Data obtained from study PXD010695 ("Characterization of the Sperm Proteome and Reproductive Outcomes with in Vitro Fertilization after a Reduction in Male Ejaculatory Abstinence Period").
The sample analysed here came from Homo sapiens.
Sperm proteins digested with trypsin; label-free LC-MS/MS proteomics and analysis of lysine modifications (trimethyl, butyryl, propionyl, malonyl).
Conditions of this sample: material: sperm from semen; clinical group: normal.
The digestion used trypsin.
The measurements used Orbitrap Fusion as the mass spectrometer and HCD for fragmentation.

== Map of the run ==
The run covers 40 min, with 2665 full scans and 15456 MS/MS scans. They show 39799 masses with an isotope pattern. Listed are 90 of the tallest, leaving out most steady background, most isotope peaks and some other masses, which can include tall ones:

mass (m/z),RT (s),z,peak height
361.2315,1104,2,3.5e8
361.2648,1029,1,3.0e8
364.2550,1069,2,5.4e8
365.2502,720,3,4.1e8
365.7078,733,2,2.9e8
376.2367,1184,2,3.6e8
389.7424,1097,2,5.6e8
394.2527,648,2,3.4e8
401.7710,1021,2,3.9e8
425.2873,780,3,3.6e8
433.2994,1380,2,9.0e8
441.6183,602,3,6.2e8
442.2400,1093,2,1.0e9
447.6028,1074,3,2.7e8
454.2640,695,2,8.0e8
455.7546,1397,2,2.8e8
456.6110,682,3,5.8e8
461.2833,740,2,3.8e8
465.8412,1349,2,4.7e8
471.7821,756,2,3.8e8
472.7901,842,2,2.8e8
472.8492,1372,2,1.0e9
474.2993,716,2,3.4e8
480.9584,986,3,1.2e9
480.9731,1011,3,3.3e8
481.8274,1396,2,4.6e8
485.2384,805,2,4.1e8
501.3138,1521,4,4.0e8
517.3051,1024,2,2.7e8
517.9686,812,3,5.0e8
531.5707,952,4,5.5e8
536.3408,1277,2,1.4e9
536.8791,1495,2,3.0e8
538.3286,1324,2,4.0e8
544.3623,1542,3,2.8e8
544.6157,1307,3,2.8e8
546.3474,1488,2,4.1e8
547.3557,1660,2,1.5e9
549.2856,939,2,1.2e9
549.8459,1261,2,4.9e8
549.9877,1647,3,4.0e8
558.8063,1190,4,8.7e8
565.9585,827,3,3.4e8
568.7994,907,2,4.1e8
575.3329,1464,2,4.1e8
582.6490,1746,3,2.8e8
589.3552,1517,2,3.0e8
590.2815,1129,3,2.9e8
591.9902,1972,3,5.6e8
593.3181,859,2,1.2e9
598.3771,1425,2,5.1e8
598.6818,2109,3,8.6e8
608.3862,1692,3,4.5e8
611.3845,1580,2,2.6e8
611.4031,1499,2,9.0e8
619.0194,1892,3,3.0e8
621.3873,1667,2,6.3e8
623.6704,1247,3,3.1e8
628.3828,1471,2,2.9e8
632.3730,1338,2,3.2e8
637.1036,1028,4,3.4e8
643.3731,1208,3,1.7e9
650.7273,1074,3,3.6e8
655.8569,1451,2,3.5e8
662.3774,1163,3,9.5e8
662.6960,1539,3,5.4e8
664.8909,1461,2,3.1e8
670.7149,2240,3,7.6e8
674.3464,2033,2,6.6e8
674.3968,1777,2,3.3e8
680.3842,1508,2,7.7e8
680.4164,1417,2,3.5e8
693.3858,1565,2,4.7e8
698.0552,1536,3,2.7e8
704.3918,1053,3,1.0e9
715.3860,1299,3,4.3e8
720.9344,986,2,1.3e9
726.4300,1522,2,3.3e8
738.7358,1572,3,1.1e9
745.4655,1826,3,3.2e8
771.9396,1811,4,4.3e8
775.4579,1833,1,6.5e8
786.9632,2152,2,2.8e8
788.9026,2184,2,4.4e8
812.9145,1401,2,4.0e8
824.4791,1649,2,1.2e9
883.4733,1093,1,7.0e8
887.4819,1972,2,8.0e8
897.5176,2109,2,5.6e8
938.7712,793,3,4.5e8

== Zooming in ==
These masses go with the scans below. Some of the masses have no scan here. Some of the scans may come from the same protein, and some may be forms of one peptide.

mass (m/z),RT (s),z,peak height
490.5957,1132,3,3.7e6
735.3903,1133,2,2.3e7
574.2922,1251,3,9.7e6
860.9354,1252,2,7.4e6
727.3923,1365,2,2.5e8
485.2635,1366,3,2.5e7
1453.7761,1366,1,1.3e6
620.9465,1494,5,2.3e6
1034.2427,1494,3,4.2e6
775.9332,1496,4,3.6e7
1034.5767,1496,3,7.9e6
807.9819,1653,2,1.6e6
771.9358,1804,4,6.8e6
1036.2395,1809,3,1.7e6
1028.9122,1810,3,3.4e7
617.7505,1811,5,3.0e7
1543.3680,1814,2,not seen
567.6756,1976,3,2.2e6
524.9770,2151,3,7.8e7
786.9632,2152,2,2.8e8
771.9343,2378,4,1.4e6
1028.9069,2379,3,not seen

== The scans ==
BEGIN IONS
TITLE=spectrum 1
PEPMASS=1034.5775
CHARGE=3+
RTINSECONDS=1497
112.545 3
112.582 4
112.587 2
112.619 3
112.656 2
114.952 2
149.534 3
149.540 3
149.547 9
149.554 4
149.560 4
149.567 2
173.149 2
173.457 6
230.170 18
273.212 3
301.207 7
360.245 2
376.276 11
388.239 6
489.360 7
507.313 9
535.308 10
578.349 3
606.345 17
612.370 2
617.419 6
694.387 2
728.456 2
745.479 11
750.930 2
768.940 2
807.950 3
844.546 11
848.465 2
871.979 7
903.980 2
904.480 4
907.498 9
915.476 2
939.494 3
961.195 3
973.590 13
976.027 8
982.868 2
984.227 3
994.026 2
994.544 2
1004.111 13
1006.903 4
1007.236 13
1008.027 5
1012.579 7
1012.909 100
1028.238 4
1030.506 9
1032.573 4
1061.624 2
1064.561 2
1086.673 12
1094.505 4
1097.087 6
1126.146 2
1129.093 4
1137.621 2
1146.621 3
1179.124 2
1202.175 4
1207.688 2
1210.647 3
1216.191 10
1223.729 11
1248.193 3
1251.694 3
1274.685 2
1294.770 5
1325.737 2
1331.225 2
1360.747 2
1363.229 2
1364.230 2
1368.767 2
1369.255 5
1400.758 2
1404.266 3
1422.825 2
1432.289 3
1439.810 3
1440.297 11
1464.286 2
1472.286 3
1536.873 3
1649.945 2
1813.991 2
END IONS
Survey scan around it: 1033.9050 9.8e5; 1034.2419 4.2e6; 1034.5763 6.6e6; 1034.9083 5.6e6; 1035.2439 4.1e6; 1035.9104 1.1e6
Peak assignments: 376.276: y1, 489.360: y2, 617.419: y3, 745.479: y4, 844.546: y5, 973.590: y6, 1086.673: y7, 1223.729: y8, 612.370: y8++, 1294.770: y9, 1422.825: y10, 1536.873: y11, 768.940: y11++, 1649.945: y12, 1004.111: y13++, 1061.624: y14++, 1126.146: y15++, 1248.193: y17++, 1400.758: y20++, 301.207: b1, 388.239: b2, 535.308: b3, 606.345: b4, 1094.505: b8, 903.980: b12++, 939.494: b13++, 1008.027: b14++, 1064.561: b15++, 1129.093: b16++, 1363.229: b20++, 728.456: y4-NH3, 1216.191: y17-CH4SO++, 1368.767: y20-CH4SO++, 915.476: b7-CH4SO, 1030.506: b8-CH4SO, 1813.991: b13-CH4SO, 273.212: a1, 360.245: a2, 507.313: a3, 578.349: a4, 1012.909: prec-CH4SO+++, 1028.238: prec-H2O+++, 230.170: whole tag, 904.480: b12++ isotope
Suggested sequence: (+229.16)-ASFAPM(+15.99)EDK(+229.16)LNQAHLEVQQLK(+229.16) picked at isotope +1
Chance of being right: 0.98
Protein: Outer dense fiber protein 2 (ODF2, Q5BJF6)

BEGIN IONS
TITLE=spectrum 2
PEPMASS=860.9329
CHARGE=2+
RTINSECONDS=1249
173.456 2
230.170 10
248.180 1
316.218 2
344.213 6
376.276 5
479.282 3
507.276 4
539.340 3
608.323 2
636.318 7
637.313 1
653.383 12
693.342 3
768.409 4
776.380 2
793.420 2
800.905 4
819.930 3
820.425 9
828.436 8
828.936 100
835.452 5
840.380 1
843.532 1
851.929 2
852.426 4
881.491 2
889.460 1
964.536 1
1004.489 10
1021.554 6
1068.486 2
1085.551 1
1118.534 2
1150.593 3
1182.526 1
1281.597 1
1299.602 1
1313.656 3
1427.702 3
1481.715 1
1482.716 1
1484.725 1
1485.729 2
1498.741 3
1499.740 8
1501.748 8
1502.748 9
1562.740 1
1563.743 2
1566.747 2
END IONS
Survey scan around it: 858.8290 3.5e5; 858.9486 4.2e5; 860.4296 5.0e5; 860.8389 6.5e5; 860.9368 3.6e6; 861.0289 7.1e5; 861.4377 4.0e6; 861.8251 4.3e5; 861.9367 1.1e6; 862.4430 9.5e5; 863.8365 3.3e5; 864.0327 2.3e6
Peak assignments: 376.276: y1, 539.340: y2, 653.383: y3, 768.409: y4, 881.491: y5, 1085.551: y7, 344.213: b1, 507.276: b2, 636.318: b3, 693.342: b4, 840.380: b5, 1068.486: b7, 1182.526: b8, 964.536: y6-CH4SO, 1021.554: y7-CH4SO, 1150.593: y8-CH4SO, 1313.656: y9-CH4SO, 776.380: b5-CH4SO, 889.460: b6-CH4SO, 1004.489: b7-CH4SO, 1118.534: b8-CH4SO, 1281.597: b9-CH4SO, 316.218: a1, 479.282: a2, 608.323: a3, 828.936: prec-CH4SO++, 851.929: prec-H2O++, 852.426: prec-NH3++, 230.170: whole tag
Suggested sequence: (+229.16)-NYEGM(+15.99)IDNYK(+229.16)
Chance of being right: 0.99
Protein: Outer dense fiber protein 2 (ODF2, Q5BJF6)

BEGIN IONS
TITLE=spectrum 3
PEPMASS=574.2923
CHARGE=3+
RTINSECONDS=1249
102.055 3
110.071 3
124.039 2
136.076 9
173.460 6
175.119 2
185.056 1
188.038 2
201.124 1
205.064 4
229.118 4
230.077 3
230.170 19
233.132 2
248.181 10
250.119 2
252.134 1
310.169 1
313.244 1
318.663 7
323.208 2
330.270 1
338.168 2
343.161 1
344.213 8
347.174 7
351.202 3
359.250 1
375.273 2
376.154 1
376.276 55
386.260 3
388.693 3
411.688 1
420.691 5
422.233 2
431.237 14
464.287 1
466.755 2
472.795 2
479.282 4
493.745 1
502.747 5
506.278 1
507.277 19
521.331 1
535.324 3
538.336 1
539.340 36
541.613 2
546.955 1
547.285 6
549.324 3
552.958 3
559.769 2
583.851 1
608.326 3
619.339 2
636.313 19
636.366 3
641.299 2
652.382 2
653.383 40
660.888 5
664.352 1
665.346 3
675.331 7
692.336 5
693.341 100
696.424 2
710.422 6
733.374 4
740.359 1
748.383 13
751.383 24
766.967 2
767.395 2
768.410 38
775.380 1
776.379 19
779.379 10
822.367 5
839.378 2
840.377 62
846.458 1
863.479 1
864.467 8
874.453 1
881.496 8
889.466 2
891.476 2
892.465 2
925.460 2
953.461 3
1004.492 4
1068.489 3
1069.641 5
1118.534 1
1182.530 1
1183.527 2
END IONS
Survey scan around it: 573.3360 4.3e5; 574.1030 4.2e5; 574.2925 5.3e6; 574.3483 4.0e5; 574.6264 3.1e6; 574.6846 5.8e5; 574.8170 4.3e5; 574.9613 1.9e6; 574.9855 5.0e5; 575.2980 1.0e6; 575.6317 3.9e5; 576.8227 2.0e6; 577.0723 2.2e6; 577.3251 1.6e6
The same neutral mass as scan 2, at another charge and at about the same time. Recurring here: scan 2's b5, b7, b8, y1, y2, y3, y4 and y5.
Peak assignments: 376.276: y1, 539.340: y2, 653.383: y3, 768.410: y4, 881.496: y5, 344.213: b1, 507.277: b2, 693.341: b4, 840.377: b5, 953.461: b6, 1068.489: b7, 1182.530: b8, 359.250: y1-NH3, 521.331: y2-H2O, 751.383: y4-NH3, 863.479: y5-H2O, 864.467: y5-NH3, 675.331: b4-H2O, 776.379: b5-CH4SO, 822.367: b5-H2O, 889.466: b6-CH4SO, 1004.492: b7-CH4SO, 1118.534: b8-CH4SO, 479.282: a2, 608.326: a3, 665.346: a4, 925.460: a6, 552.958: prec-CH4SO+++, 201.124: internal ID-CO, 205.064: internal GM(+15.99), 229.118: internal ID, 230.077: internal DN, 343.161: internal IDN, 376.154: internal M(+15.99)ID, 102.055: immonium E, 136.076: immonium Y, 230.170: whole tag, 1183.527: b8 isotope
Suggested sequence: (+229.16)-NYEGM(+15.99)IDNYK(+229.16)
Chance of being right: 0.99
Protein: Outer dense fiber protein 2 (ODF2, Q5BJF6)

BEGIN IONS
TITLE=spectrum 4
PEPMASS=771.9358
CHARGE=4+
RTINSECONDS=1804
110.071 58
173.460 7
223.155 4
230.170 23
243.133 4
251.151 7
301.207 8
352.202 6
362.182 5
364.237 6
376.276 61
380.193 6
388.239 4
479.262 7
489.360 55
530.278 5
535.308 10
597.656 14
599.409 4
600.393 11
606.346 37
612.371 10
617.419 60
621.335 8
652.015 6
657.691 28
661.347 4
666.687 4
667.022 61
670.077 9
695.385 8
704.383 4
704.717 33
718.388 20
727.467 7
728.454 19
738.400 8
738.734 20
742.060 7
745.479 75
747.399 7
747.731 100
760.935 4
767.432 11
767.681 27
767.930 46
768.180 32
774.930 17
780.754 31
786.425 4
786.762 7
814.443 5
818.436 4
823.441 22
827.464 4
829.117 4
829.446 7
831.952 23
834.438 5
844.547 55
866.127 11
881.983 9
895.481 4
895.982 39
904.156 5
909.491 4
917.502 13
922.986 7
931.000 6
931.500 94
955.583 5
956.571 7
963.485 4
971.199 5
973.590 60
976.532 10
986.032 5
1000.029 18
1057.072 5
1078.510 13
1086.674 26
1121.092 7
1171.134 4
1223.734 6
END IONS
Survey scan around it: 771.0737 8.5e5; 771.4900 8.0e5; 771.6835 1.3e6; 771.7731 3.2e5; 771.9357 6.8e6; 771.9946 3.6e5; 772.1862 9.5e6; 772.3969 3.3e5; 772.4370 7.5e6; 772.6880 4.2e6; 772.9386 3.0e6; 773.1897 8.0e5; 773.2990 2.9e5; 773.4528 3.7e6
Peak assignments: 376.276: y1, 489.360: y2, 617.419: y3, 745.479: y4, 844.547: y5, 973.590: y6, 1086.674: y7, 1223.734: y8, 612.371: y8++, 301.207: b1, 388.239: b2, 535.308: b3, 606.346: b4, 834.438: b6, 963.485: b7, 1078.510: b8, 718.388: b9++, 774.930: b10++, 831.952: b11++, 895.982: b12++, 931.500: b13++, 1000.029: b14++, 667.022: b14+++, 704.717: b15+++, 1121.092: b16++, 747.731: b16+++, 780.754: b17+++, 823.441: b18+++, 866.127: b19+++, 599.409: y3-H2O, 600.393: y3-NH3, 727.467: y4-H2O, 728.454: y4-NH3, 955.583: y6-H2O, 956.571: y6-NH3, 922.986: b13-NH3++, 767.432: prec-H2O++++, 767.681: prec-NH3++++, 223.155: internal HL-CO, 243.133: internal LE, 251.151: internal HL, 362.182: internal HLE-H2O, 380.193: internal HLE, 479.262: internal HLEV, 110.071: immonium H, 230.170: whole tag, 767.930: prec-NH3++++ isotope, 768.180: prec-NH3++++ 2nd isotope
Suggested sequence: (+229.16)-ASFAPMEDK(+229.16)LNQAHLEVQQLK(+229.16)
Chance of being right: 0.99
Protein: Outer dense fiber protein 2 (ODF2, Q5BJF6)

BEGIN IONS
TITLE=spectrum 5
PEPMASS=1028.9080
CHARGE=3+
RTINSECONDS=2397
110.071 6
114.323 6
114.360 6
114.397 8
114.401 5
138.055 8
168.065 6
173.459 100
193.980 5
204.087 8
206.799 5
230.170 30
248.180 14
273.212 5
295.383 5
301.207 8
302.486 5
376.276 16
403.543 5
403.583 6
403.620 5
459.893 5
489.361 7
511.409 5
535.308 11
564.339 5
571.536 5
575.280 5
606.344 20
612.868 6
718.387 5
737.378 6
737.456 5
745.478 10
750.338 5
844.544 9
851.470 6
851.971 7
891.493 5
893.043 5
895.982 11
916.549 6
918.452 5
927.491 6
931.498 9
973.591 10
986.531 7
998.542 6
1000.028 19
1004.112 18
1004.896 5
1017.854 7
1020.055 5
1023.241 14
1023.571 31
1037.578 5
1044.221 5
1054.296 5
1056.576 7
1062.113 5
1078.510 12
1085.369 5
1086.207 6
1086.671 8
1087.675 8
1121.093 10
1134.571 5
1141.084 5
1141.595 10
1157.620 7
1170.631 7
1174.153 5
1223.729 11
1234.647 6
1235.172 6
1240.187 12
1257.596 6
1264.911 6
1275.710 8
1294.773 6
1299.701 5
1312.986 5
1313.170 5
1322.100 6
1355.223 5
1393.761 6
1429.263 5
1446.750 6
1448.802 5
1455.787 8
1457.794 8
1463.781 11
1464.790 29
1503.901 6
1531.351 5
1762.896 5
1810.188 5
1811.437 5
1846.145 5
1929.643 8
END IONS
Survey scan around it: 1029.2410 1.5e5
Same neutral mass as scan 4, at another charge, but 10 min later. The peaks in common include that scan's b16++, y1, y2, y4, y5, y6, y7 and y8.
Peak assignments: 376.276: y1, 489.361: y2, 745.478: y4, 844.544: y5, 973.591: y6, 1086.671: y7, 1223.729: y8, 1294.773: y9, 1004.112: y13++, 1240.187: y17++, 1275.710: y18++, 301.207: b1, 535.308: b3, 606.344: b4, 1078.510: b8, 718.387: b9++, 895.982: b12++, 931.498: b13++, 1000.028: b14++, 1056.576: b15++, 1121.093: b16++, 1170.631: b17++, 1234.647: b18++, 1355.223: b20++, 273.212: a1, 1023.241: prec-NH3+++, 110.071: immonium H, 230.170: whole tag, 1023.571: prec-NH3+++ isotope, 1087.675: y7 isotope
Suggested sequence: (+229.16)-ASFAPMEDK(+229.16)LNQAHLEVQQLK(+229.16)
Chance of being right: 0.99
Protein: Outer dense fiber protein 2 (ODF2, Q5BJF6)

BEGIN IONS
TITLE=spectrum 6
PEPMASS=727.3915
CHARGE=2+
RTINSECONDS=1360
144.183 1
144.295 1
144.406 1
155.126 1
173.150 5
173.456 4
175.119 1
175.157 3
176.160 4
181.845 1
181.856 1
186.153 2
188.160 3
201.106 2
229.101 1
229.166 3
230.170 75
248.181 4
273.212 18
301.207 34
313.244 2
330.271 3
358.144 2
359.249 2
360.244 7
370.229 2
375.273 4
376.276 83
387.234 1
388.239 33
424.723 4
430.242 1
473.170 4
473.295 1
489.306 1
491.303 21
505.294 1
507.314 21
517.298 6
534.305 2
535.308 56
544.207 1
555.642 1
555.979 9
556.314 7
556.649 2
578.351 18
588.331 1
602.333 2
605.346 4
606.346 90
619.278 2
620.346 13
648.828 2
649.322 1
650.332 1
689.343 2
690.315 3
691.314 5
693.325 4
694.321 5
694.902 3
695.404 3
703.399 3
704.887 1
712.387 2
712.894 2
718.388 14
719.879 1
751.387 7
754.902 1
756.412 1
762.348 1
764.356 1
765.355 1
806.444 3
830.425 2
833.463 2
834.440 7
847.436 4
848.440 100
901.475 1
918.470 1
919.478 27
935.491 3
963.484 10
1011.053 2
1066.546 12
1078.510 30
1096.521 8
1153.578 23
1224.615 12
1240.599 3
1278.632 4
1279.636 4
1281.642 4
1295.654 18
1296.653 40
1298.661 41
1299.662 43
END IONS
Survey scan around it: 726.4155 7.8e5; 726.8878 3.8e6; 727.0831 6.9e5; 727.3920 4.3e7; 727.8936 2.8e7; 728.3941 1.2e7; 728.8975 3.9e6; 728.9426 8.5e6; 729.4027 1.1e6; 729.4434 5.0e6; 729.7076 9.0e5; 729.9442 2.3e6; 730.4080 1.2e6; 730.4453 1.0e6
Relative to scan 5, this peptide measures about 1630.93 Da lighter. Recurring here: that scan's b1, b3, b4, b8 and y1. Shifted by that mass, divided by the ion's charge: scan 5's y17++ to 424.723 (y5++ here).
Peak assignments: 376.276: y1, 491.303: y2, 620.346: y3, 751.387: y4, 848.440: y5, 424.723: y5++, 919.478: y6, 1066.546: y7, 1153.578: y8, 301.207: b1, 388.239: b2, 535.308: b3, 606.346: b4, 703.399: b5, 834.440: b6, 963.484: b7, 1078.510: b8, 359.249: y1-NH3, 473.295: y2-H2O, 602.333: y3-H2O, 830.425: y5-H2O, 901.475: y6-H2O, 370.229: b2-H2O, 517.298: b3-H2O, 588.331: b4-H2O, 273.212: a1, 360.244: a2, 507.314: a3, 578.351: a4, 806.444: a6, 935.491: a7, 718.388: prec-H2O++, 201.106: internal PM-CO, 229.101: internal PM, 358.144: internal PME, 473.170: internal PMED, 230.170: whole tag
Suggested sequence: (+229.16)-ASFAPMEDK(+229.16)
Chance of being right: 0.99
Protein: Outer dense fiber protein 2 (ODF2, Q5BJF6)

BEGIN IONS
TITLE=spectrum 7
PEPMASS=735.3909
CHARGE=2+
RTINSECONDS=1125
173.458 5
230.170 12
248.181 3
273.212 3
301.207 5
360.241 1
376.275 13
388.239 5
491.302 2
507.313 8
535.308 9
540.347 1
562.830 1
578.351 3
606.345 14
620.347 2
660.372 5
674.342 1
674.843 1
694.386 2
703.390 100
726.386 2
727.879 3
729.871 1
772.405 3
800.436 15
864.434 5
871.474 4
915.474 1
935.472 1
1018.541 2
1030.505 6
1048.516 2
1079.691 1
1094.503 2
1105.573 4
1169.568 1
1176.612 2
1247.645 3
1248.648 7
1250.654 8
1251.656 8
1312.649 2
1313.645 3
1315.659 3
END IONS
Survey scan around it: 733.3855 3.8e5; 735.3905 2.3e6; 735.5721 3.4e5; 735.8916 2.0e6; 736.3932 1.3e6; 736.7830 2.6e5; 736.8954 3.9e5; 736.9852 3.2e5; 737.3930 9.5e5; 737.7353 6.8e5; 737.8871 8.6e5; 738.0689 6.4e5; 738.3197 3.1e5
Compared with scan 6, this peptide measures about 16.00 Da heavier. Recurring here: that scan's b1, b2, b3, b4, y1, y2 and y3. Shifted by that mass: scan 6's b8 to 1094.503, y5 to 864.434, y6 to 935.472, y8 to 1169.568.
Peak assignments: 376.275: y1, 491.302: y2, 620.347: y3, 864.434: y5, 935.472: y6, 1169.568: y8, 301.207: b1, 388.239: b2, 535.308: b3, 606.345: b4, 1094.503: b8, 800.436: y5-CH4SO, 871.474: y6-CH4SO, 1018.541: y7-CH4SO, 1105.573: y8-CH4SO, 915.474: b7-CH4SO, 1030.505: b8-CH4SO, 273.212: a1, 360.241: a2, 507.313: a3, 578.351: a4, 703.390: prec-CH4SO++, 726.386: prec-H2O++, 230.170: whole tag
Suggested sequence: (+229.16)-ASFAPM(+15.99)EDK(+229.16)
Chance of being right: 0.99
Protein: Outer dense fiber protein 2 (ODF2, Q5BJF6)

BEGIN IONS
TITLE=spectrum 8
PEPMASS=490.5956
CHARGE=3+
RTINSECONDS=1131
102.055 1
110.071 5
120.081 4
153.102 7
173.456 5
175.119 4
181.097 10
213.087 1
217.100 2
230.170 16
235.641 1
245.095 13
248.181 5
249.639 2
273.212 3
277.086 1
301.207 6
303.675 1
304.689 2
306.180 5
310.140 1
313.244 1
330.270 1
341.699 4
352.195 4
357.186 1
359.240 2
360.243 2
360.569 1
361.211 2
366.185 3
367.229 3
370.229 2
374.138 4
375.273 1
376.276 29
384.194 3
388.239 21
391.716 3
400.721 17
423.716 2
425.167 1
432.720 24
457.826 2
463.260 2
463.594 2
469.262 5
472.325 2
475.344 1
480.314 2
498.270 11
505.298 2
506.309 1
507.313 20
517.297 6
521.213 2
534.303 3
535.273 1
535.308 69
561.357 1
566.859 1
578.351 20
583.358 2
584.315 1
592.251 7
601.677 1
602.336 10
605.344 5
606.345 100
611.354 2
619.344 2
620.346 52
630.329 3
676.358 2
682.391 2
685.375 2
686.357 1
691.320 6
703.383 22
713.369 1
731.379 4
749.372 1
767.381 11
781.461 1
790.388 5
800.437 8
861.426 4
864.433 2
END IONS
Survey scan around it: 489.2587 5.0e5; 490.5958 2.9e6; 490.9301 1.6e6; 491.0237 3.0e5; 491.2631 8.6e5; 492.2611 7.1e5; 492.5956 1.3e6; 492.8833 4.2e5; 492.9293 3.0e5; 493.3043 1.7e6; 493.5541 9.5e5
Same neutral mass as scan 7, at another charge and at about the same time. Recurring here: that scan's b1, b2, b3, b4, y1, y3 and y5.
Peak assignments: 376.276: y1, 620.346: y3, 767.381: y4, 384.194: y4++, 864.433: y5, 432.720: y5++, 301.207: b1, 388.239: b2, 535.308: b3, 606.345: b4, 602.336: y3-H2O, 703.383: y4-CH4SO, 749.372: y4-H2O, 352.195: y4-CH4SO++, 800.437: y5-CH4SO, 400.721: y5-CH4SO++, 423.716: y5-H2O++, 370.229: b2-H2O, 517.297: b3-H2O, 273.212: a1, 360.243: a2, 507.313: a3, 578.351: a4, 469.262: prec-CH4SO+++, 217.100: internal PM(+15.99)-CO, 245.095: internal PM(+15.99), 277.086: internal M(+15.99)E, 374.138: internal PM(+15.99)E, 102.055: immonium E, 120.081: immonium F, 230.170: whole tag
Suggested sequence: (+229.16)-ASFAPM(+15.99)EDK(+229.16)
Chance of being right: 0.99
Protein: Outer dense fiber protein 2 (ODF2, Q5BJF6)

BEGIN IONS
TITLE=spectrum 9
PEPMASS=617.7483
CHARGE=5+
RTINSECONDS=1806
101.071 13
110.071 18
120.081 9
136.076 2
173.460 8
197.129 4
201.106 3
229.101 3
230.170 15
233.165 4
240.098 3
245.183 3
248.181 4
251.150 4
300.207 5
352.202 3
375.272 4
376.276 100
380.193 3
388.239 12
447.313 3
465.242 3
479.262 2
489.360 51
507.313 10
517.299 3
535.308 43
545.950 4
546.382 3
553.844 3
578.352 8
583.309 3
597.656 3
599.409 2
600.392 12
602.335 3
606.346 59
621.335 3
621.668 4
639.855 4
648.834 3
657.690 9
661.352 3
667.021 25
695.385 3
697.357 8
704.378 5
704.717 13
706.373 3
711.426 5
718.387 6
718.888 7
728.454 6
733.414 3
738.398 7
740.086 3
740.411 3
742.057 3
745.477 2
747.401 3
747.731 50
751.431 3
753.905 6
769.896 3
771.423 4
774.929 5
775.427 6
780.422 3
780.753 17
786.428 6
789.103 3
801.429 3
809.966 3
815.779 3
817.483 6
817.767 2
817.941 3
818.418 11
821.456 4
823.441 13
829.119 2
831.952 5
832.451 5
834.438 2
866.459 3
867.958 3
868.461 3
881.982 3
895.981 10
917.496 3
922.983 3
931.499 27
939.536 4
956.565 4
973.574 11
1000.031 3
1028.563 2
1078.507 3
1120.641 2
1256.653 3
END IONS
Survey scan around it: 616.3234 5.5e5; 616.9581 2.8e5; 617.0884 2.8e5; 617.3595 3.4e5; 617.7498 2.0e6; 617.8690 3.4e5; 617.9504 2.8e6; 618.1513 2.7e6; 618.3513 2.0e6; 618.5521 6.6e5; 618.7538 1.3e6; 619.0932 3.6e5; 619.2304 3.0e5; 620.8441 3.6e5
The same neutral mass as scan 5, in a different charge state, but 10 min earlier. Recurring here: that scan's b8, b9++, b12++, b13++, b14++, y1, y2 and y4.
Peak assignments: 376.276: y1, 489.360: y2, 245.183: y2++, 745.477: y4, 388.239: b2, 535.308: b3, 606.346: b4, 834.438: b6, 1078.507: b8, 718.387: b9++, 774.929: b10++, 831.952: b11++, 895.981: b12++, 931.499: b13++, 1000.031: b14++, 667.021: b14+++, 704.717: b15+++, 747.731: b16+++, 780.753: b17+++, 823.441: b18+++, 599.409: y3-H2O, 600.392: y3-NH3, 728.454: y4-NH3, 956.565: y6-NH3, 517.299: b3-H2O, 922.983: b13-NH3++, 507.313: a3, 578.352: a4, 201.106: internal PM-CO, 229.101: internal PM, 251.150: internal HL, 380.193: internal HLE, 479.262: internal HLEV, 602.335: internal EDK(+229.16), 101.071: immonium Q, 110.071: immonium H, 120.081: immonium F, 230.170: whole tag, 718.888: b9++ isotope, 775.427: b10++ isotope, 832.451: b11++ isotope
Suggested sequence: (+229.16)-ASFAPMEDK(+229.16)LNQAHLEVQQLK(+229.16)
Chance of being right: 0.99
Protein: Outer dense fiber protein 2 (ODF2, Q5BJF6)

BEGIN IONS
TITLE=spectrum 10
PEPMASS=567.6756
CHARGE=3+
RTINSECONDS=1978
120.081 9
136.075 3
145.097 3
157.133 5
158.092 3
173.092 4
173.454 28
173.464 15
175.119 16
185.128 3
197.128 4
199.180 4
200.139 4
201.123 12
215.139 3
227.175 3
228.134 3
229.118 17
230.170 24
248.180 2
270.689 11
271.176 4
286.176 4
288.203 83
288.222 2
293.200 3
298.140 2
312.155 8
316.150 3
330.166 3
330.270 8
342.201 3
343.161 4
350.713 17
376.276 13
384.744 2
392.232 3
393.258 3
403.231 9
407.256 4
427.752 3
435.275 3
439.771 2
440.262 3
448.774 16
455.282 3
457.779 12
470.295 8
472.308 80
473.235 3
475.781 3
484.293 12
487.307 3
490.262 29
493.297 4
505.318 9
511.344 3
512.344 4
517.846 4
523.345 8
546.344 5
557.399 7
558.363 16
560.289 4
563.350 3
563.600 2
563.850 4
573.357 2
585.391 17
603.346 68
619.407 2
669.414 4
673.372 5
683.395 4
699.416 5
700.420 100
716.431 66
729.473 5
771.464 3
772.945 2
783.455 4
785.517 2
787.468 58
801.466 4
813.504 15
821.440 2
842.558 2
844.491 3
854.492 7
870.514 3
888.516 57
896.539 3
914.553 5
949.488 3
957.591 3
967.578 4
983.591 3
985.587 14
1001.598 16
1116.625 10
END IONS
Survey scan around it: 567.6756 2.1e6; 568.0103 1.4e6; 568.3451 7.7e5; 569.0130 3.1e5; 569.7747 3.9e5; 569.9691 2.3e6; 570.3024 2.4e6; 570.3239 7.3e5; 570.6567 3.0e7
Peak assignments: 175.119: y1, 288.203: y2, 403.231: y3, 490.262: y4, 603.346: y5, 716.431: y6, 787.468: y7, 888.516: y8, 1001.598: y9, 1116.625: y10, 472.308: b2, 585.391: b3, 293.200: b3++, 700.420: b4, 350.713: b4++, 813.504: b5, 407.256: b5++, 914.553: b6, 457.779: b6++, 985.587: b7, 493.297: b7++, 158.092: y1-NH3, 271.176: y2-NH3, 473.235: y4-NH3, 983.591: y9-H2O, 455.282: b2-NH3, 683.395: b4-NH3, 342.201: b4-NH3++, 896.539: b6-H2O, 448.774: b6-H2O++, 967.578: b7-H2O, 484.293: b7-H2O++, 330.270: a1, 557.399: a3, 957.591: a7, 145.097: internal TA-CO, 157.133: internal AI-CO, 173.092: internal TA, 185.128: internal AI, 197.128: internal LT-H2O, 199.180: internal II-CO, 200.139: internal NI-CO, 201.123: internal IS, 215.139: internal LT, 227.175: internal II, 228.134: internal NI, 229.118: internal ID, 286.176: internal LTA, 298.140: internal ISD-H2O, 312.155: internal DLT-H2O, 316.150: internal ISD, 330.166: internal DLT, 343.161: internal NID, 230.170: whole tag
Suggested sequence: K(+229.16)NIDLTAIISDLR
Chance of being right: 0.90
Runners-up: (+229.16)-KNIDLTAIISDLR, probability 0.10
Localization is not certain.
Protein: Outer dense fiber protein 2 (ODF2, Q5BJF6)

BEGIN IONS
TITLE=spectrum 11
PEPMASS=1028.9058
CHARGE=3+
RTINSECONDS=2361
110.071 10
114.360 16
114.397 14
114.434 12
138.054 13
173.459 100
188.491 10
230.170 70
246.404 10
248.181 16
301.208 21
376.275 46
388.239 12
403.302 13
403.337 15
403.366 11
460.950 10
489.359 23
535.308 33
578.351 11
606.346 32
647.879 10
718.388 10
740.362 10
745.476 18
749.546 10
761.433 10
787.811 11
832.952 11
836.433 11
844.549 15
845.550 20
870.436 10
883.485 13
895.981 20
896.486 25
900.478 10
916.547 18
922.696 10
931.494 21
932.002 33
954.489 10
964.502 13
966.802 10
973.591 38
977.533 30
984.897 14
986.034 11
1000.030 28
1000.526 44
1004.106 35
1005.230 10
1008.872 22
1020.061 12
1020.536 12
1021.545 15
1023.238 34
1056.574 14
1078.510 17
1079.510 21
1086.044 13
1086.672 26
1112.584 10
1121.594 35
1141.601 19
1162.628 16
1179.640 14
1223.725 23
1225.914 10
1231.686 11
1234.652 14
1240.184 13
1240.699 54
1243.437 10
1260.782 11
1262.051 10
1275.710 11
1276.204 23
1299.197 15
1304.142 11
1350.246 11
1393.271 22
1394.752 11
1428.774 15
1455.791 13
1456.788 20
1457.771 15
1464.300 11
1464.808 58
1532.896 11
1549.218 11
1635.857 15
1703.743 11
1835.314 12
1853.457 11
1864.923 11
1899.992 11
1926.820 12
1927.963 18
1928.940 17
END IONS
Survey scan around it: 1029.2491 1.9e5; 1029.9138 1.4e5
Same precursor as scan 5. Recurring here: that scan's y4, y5, y6, y7, y8, y13++, y17++ and y18++.
Peak assignments: 376.275: y1, 489.359: y2, 745.476: y4, 844.549: y5, 973.591: y6, 1086.672: y7, 1223.725: y8, 647.879: y9++, 1004.106: y13++, 1240.184: y17++, 1275.710: y18++, 301.208: b1, 388.239: b2, 535.308: b3, 606.346: b4, 1078.510: b8, 718.388: b9++, 895.981: b12++, 931.494: b13++, 1000.030: b14++, 1056.574: b15++, 1234.652: b18++, 1231.686: y17-NH3++, 1112.584: b16-NH3++, 578.351: a4, 1023.238: prec-NH3+++, 110.071: immonium H, 230.170: whole tag, 896.486: b12++ isotope, 932.002: b13++ isotope, 1000.526: b14++ isotope, 1079.510: b8 isotope, 1276.204: y18++ isotope
Suggested sequence: (+229.16)-ASFAPMEDK(+229.16)LNQAHLEVQQLK(+229.16)
Chance of being right: 0.99
Protein: Outer dense fiber protein 2 (ODF2, Q5BJF6)

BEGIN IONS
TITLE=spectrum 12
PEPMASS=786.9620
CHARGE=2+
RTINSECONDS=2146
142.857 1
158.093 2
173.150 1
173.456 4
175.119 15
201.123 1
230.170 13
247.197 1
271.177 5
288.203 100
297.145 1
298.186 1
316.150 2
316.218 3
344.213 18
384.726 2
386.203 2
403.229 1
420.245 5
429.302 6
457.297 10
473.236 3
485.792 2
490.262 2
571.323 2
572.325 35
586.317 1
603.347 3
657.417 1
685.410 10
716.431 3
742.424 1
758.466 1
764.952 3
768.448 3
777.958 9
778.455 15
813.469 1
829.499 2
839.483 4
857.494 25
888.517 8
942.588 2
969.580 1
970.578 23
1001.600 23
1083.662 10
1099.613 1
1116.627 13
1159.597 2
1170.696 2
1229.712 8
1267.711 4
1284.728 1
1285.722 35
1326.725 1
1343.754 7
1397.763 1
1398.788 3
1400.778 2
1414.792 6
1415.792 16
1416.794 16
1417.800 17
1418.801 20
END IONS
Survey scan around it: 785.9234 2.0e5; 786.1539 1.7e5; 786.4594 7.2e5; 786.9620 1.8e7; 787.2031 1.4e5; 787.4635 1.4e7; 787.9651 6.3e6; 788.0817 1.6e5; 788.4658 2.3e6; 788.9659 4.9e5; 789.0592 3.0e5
Relative to scan 10, this peptide measures about 128.10 Da lighter. Shared peaks include scan 10's y2, y3, y4, y5, y6, y8, y9 and y10. Shifted by that mass: that scan's b2 to 344.213 (b1 here), b3 to 457.297 (b2 here), b4 to 572.325 (b3 here), b5 to 685.410 (b4 here), b7 to 857.494 (b6 here).
Peak assignments: 175.119: y1, 288.203: y2, 403.229: y3, 490.262: y4, 603.347: y5, 716.431: y6, 888.517: y8, 1001.600: y9, 1116.627: y10, 1229.712: y11, 344.213: b1, 457.297: b2, 572.325: b3, 685.410: b4, 857.494: b6, 970.578: b7, 1083.662: b8, 1170.696: b9, 1285.722: b10, 158.093: y1-NH3, 271.177: y2-NH3, 386.203: y3-NH3, 473.236: y4-NH3, 586.317: y5-NH3, 768.448: b5-H2O, 839.483: b6-H2O, 1267.711: b10-H2O, 316.218: a1, 429.302: a2, 657.417: a4, 829.499: a6, 942.588: a7, 777.958: prec-H2O++, 778.455: prec-NH3++, 201.123: internal IS, 316.150: internal ISD, 230.170: whole tag
Suggested sequence: (+229.16)-NIDLTAIISDLR
Chance of being right: 0.99
Protein: Outer dense fiber protein 2 (ODF2, Q5BJF6)

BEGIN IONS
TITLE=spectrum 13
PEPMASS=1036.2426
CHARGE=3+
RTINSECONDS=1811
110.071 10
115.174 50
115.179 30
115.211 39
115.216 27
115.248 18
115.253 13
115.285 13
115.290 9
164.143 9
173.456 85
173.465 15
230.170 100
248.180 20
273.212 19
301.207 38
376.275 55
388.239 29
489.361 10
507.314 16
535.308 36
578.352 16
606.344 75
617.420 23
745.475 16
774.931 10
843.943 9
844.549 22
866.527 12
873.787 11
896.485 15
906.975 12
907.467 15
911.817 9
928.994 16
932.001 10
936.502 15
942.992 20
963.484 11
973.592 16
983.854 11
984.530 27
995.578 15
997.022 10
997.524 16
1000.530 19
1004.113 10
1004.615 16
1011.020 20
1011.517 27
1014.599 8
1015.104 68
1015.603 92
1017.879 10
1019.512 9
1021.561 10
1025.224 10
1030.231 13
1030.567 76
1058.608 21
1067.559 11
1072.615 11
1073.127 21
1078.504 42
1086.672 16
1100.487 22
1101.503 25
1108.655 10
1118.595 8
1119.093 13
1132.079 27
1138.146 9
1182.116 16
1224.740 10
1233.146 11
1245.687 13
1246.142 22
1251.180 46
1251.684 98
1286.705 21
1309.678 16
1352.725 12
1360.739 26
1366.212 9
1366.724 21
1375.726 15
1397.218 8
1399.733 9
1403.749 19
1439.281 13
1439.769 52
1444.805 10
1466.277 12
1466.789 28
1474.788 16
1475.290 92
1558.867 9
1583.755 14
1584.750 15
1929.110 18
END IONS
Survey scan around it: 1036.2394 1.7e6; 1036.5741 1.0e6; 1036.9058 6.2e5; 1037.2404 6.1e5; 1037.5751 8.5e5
Peak assignments: nothing assigned
Suggested sequence: unidentified

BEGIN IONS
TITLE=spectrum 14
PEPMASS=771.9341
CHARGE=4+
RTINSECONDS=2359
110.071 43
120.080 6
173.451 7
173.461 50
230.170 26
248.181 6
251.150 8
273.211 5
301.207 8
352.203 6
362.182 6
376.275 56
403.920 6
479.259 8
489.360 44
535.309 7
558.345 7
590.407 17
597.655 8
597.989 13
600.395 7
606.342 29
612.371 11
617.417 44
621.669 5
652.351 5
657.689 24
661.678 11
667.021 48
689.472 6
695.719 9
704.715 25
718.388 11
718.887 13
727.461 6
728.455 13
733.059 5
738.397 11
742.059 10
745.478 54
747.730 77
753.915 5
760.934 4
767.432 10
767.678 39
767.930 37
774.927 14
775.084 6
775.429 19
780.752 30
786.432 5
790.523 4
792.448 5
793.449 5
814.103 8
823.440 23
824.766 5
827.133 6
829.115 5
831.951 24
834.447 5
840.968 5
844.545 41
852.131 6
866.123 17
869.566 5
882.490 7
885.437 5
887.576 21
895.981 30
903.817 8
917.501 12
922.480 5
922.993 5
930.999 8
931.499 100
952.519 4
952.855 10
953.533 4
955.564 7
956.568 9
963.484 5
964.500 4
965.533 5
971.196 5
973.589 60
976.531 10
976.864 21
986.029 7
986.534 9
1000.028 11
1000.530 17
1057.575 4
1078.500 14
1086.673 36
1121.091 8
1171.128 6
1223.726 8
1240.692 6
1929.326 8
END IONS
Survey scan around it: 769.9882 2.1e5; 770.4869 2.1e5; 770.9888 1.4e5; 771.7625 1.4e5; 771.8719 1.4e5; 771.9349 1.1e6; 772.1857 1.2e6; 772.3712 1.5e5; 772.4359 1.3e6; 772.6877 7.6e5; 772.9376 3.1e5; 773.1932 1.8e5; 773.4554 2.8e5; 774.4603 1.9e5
The same neutral mass as scan 9, at another charge, but 9 min later. The peaks in common include scan 9's b14+++, b15+++, b16+++, b17+++, b18+++, y1, y2 and y4.
Peak assignments: 376.275: y1, 489.360: y2, 617.417: y3, 745.478: y4, 844.545: y5, 973.589: y6, 1086.673: y7, 1223.726: y8, 612.371: y8++, 827.133: y17+++, 301.207: b1, 535.309: b3, 606.342: b4, 834.447: b6, 963.484: b7, 1078.500: b8, 718.388: b9++, 774.927: b10++, 831.951: b11++, 895.981: b12++, 931.499: b13++, 1000.028: b14++, 667.021: b14+++, 704.715: b15+++, 1121.091: b16++, 747.730: b16+++, 780.752: b17+++, 823.440: b18+++, 866.123: b19+++, 903.817: b20+++, 600.395: y3-NH3, 727.461: y4-H2O, 728.455: y4-NH3, 956.568: y6-NH3, 922.993: b13-NH3++, 273.211: a1, 767.432: prec-H2O++++, 767.678: prec-NH3++++, 251.150: internal HL, 479.259: internal HLEV, 110.071: immonium H, 120.080: immonium F, 230.170: whole tag, 718.887: b9++ isotope, 767.930: prec-NH3++++ isotope, 775.429: b10++ isotope, 1000.530: b14++ isotope
Suggested sequence: (+229.16)-ASFAPMEDK(+229.16)LNQAHLEVQQLK(+229.16)
Chance of being right: 0.99
Protein: Outer dense fiber protein 2 (ODF2, Q5BJF6)

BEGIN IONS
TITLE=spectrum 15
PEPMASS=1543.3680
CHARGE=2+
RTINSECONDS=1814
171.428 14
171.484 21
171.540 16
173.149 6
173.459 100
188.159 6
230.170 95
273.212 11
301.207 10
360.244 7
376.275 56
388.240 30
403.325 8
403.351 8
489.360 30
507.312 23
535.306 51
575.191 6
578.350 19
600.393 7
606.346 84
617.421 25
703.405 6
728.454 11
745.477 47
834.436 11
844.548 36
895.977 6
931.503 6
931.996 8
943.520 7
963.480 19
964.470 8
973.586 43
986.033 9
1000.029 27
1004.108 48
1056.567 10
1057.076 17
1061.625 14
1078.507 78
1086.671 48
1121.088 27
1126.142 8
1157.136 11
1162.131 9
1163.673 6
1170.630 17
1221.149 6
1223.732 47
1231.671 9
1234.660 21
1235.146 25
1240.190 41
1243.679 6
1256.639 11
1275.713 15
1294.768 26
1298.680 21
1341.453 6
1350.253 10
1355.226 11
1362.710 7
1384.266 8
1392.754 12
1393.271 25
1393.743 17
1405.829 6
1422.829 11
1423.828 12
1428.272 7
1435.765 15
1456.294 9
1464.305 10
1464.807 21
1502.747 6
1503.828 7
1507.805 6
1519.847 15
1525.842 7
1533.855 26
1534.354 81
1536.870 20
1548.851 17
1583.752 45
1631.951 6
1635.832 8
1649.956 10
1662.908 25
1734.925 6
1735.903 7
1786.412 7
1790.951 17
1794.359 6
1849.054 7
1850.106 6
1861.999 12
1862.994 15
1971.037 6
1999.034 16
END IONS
Peak assignments: 376.275: y1, 489.360: y2, 617.421: y3, 745.477: y4, 844.548: y5, 973.586: y6, 1086.671: y7, 1223.732: y8, 1294.768: y9, 1422.829: y10, 1536.870: y11, 1649.956: y12, 1004.108: y13++, 1061.625: y14++, 1126.142: y15++, 1240.190: y17++, 1275.713: y18++, 1392.754: y20++, 301.207: b1, 388.240: b2, 535.306: b3, 606.346: b4, 703.405: b5, 834.436: b6, 963.480: b7, 1078.507: b8, 1435.765: b9, 1548.851: b10, 1662.908: b11, 1790.951: b12, 895.977: b12++, 1861.999: b13, 931.503: b13++, 1999.034: b14, 1000.029: b14++, 1056.567: b15++, 1121.088: b16++, 1170.630: b17++, 1234.660: b18++, 1298.680: b19++, 1355.226: b20++, 600.393: y3-NH3, 728.454: y4-NH3, 1519.847: y11-NH3, 1631.951: y12-H2O, 1231.671: y17-NH3++, 273.212: a1, 360.244: a2, 507.312: a3, 578.350: a4, 1533.855: prec-H2O++, 1534.354: prec-NH3++, 230.170: whole tag, 1057.076: b15++ isotope, 1423.828: y10 isotope, 1862.994: b13 isotope
Suggested sequence: (+229.16)-ASFAPMEDK(+229.16)LNQAHLEVQQLK(+229.16) picked at isotope +1
Chance of being right: 0.99
Protein: Outer dense fiber protein 2 (ODF2, Q5BJF6)

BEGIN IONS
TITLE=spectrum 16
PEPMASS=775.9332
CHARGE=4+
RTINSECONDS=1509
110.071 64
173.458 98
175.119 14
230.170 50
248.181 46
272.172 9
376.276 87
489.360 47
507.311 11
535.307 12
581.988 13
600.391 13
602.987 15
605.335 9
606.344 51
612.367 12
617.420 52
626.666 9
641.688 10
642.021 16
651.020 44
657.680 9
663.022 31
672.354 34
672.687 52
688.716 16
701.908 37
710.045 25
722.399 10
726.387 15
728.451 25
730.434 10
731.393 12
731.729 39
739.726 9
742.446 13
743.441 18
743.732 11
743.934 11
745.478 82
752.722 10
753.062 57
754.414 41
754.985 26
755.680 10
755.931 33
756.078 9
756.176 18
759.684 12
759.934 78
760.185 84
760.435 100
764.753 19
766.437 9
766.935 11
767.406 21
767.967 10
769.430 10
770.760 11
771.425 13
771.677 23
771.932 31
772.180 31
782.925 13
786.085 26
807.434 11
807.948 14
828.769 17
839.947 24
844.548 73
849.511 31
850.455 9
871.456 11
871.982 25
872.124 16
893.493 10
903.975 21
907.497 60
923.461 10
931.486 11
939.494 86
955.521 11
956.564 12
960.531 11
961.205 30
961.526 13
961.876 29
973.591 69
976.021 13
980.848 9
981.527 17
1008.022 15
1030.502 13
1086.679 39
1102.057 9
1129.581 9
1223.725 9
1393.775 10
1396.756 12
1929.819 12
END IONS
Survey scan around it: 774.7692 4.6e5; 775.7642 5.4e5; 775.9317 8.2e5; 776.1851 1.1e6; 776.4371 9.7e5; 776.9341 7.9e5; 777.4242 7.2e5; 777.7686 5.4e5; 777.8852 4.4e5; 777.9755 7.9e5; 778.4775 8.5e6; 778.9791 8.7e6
Relative to scan 4, this peptide measures about 15.99 Da heavier. Recurring here: that scan's y2, y3, y4, y5, y6, y7, y8 and y8++. Moved by the same mass, divided by the ion's charge: scan 4's b9++ to 726.387, b10++ to 782.925, b11++ to 839.947, b12++ to 903.975, b13++ to 939.494.
Peak assignments: 376.276: y1, 489.360: y2, 617.420: y3, 745.478: y4, 844.548: y5, 973.591: y6, 1086.679: y7, 1223.725: y8, 612.367: y8++, 535.307: b3, 606.344: b4, 726.387: b9++, 782.925: b10++, 839.947: b11++, 903.975: b12++, 939.494: b13++, 1008.022: b14++, 672.354: b14+++, 710.045: b15+++, 753.062: b16+++, 786.085: b17+++, 828.769: b18+++, 871.456: b19+++, 600.391: y3-NH3, 728.451: y4-NH3, 956.564: y6-NH3, 759.934: y11-H2O++, 760.435: y11-NH3++, 1030.502: b8-CH4SO, 507.311: a3, 771.425: prec-H2O++++, 771.677: prec-NH3++++, 110.071: immonium H, 230.170: whole tag, 672.687: b14+++ isotope, 771.932: prec-NH3++++ isotope, 772.180: prec-NH3++++ 2nd isotope
Suggested sequence: (+229.16)-ASFAPM(+15.99)EDK(+229.16)LNQAHLEVQQLK(+229.16)
Chance of being right: 0.99
Protein: Outer dense fiber protein 2 (ODF2, Q5BJF6)

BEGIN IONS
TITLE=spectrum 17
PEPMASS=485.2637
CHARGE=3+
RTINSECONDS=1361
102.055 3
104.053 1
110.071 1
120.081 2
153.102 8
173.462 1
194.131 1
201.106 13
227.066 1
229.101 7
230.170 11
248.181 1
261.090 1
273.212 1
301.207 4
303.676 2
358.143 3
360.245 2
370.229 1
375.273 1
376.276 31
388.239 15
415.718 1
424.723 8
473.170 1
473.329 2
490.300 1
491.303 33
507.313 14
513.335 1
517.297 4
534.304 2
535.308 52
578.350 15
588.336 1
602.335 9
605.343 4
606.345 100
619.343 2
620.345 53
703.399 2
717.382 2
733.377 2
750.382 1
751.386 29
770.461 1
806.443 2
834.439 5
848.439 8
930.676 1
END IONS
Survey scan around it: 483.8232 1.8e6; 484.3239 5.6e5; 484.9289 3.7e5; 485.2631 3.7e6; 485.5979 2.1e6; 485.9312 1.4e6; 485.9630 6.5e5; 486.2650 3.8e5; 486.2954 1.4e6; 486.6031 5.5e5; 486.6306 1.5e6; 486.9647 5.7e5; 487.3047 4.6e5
The same neutral mass as scan 6, in a different charge state and at about the same time. Recurring here: that scan's b5, b6, y1, y2, y3, y4, y5 and y5++.
Peak assignments: 376.276: y1, 491.303: y2, 620.345: y3, 751.386: y4, 848.439: y5, 424.723: y5++, 301.207: b1, 388.239: b2, 535.308: b3, 606.345: b4, 703.399: b5, 834.439: b6, 602.335: y3-H2O, 733.377: y4-H2O, 415.718: y5-H2O++, 370.229: b2-H2O, 517.297: b3-H2O, 588.336: b4-H2O, 273.212: a1, 360.245: a2, 507.313: a3, 578.350: a4, 806.443: a6, 201.106: internal PM-CO, 229.101: internal PM, 261.090: internal ME, 358.143: internal PME, 473.170: internal PMED, 102.055: immonium E, 104.053: immonium M, 120.081: immonium F, 230.170: whole tag
Suggested sequence: (+229.16)-ASFAPMEDK(+229.16)
Chance of being right: 0.99
Protein: Outer dense fiber protein 2 (ODF2, Q5BJF6)

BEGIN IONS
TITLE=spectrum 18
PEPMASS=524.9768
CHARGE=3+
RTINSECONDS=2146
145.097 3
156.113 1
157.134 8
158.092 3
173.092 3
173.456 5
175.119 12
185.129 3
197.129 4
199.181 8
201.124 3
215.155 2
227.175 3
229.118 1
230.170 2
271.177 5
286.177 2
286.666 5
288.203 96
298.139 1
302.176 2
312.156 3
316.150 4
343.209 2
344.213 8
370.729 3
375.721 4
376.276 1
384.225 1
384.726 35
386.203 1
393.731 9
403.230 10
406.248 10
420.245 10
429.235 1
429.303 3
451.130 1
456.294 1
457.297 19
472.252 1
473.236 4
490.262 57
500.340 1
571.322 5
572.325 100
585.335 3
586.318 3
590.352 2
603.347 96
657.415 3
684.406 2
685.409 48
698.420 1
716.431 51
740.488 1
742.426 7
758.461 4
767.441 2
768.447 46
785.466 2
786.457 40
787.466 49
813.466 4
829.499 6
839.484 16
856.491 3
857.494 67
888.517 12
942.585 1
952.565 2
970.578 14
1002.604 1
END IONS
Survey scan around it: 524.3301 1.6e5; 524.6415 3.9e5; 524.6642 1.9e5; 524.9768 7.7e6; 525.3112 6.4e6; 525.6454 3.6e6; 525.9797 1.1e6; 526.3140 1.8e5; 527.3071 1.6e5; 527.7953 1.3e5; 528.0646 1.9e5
Same neutral mass as scan 12, at another charge and at about the same time. Recurring here: that scan's b7, y1, y2, y3, y4, y5, y6 and y8.
Peak assignments: 175.119: y1, 288.203: y2, 403.230: y3, 490.262: y4, 603.347: y5, 302.176: y5++, 716.431: y6, 787.466: y7, 888.517: y8, 344.213: b1, 457.297: b2, 572.325: b3, 685.409: b4, 786.457: b5, 857.494: b6, 970.578: b7, 158.092: y1-NH3, 271.177: y2-NH3, 386.203: y3-NH3, 472.252: y4-H2O, 473.236: y4-NH3, 585.335: y5-H2O, 586.318: y5-NH3, 698.420: y6-H2O, 768.447: b5-H2O, 839.484: b6-H2O, 952.565: b7-H2O, 429.303: a2, 657.415: a4, 758.461: a5, 829.499: a6, 942.585: a7, 145.097: internal TA-CO, 157.134: internal AI-CO, 173.092: internal TA, 185.129: internal AI, 199.181: internal II-CO, 201.124: internal IS, 227.175: internal II, 229.118: internal ID, 286.177: internal LTA, 298.139: internal ISD-H2O, 316.150: internal ISD, 429.235: internal IISD, 230.170: whole tag
Suggested sequence: (+229.16)-NIDLTAIISDLR
Chance of being right: 0.99
Protein: Outer dense fiber protein 2 (ODF2, Q5BJF6)

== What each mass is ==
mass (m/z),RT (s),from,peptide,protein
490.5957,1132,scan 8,(+229.16)-ASFAPM(+15.99)EDK(+229.16),ODF2
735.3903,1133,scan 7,(+229.16)-ASFAPM(+15.99)EDK(+229.16),ODF2
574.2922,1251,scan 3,(+229.16)-NYEGM(+15.99)IDNYK(+229.16),ODF2
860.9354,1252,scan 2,(+229.16)-NYEGM(+15.99)IDNYK(+229.16),ODF2
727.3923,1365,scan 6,(+229.16)-ASFAPMEDK(+229.16),ODF2
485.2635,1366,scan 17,(+229.16)-ASFAPMEDK(+229.16),ODF2
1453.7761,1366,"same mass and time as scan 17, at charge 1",(+229.16)-ASFAPMEDK(+229.16),ODF2
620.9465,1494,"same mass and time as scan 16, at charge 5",(+229.16)-ASFAPM(+15.99)EDK(+229.16)LNQAHLEVQQLK(+229.16),ODF2
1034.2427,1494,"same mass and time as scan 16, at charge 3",(+229.16)-ASFAPM(+15.99)EDK(+229.16)LNQAHLEVQQLK(+229.16),ODF2
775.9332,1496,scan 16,(+229.16)-ASFAPM(+15.99)EDK(+229.16)LNQAHLEVQQLK(+229.16),ODF2
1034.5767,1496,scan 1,(+229.16)-ASFAPM(+15.99)EDK(+229.16)LNQAHLEVQQLK(+229.16) picked at isotope +1,ODF2
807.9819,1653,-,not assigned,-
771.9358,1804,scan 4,(+229.16)-ASFAPMEDK(+229.16)LNQAHLEVQQLK(+229.16),ODF2
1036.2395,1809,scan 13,not assigned,-
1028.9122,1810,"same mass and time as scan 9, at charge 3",(+229.16)-ASFAPMEDK(+229.16)LNQAHLEVQQLK(+229.16),ODF2
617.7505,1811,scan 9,(+229.16)-ASFAPMEDK(+229.16)LNQAHLEVQQLK(+229.16),ODF2
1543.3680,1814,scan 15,(+229.16)-ASFAPMEDK(+229.16)LNQAHLEVQQLK(+229.16) picked at isotope +1,ODF2
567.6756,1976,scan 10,K(+229.16)NIDLTAIISDLR (site uncertain),ODF2
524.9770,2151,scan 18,(+229.16)-NIDLTAIISDLR,ODF2
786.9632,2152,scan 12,(+229.16)-NIDLTAIISDLR,ODF2
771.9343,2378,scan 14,(+229.16)-ASFAPMEDK(+229.16)LNQAHLEVQQLK(+229.16),ODF2
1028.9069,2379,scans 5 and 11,(+229.16)-ASFAPMEDK(+229.16)LNQAHLEVQQLK(+229.16),ODF2

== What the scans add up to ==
- Scans 1, 2, 3, 4, 5, 6, 7, 8, 9, 10, 11, 12, 14, 15, 16, 17 and 18: 5 peptides of Outer dense fiber protein 2 (ODF2, Q5BJF6). These scans cover residues 513-533, 538-547 and 623-635 of its 829 residues.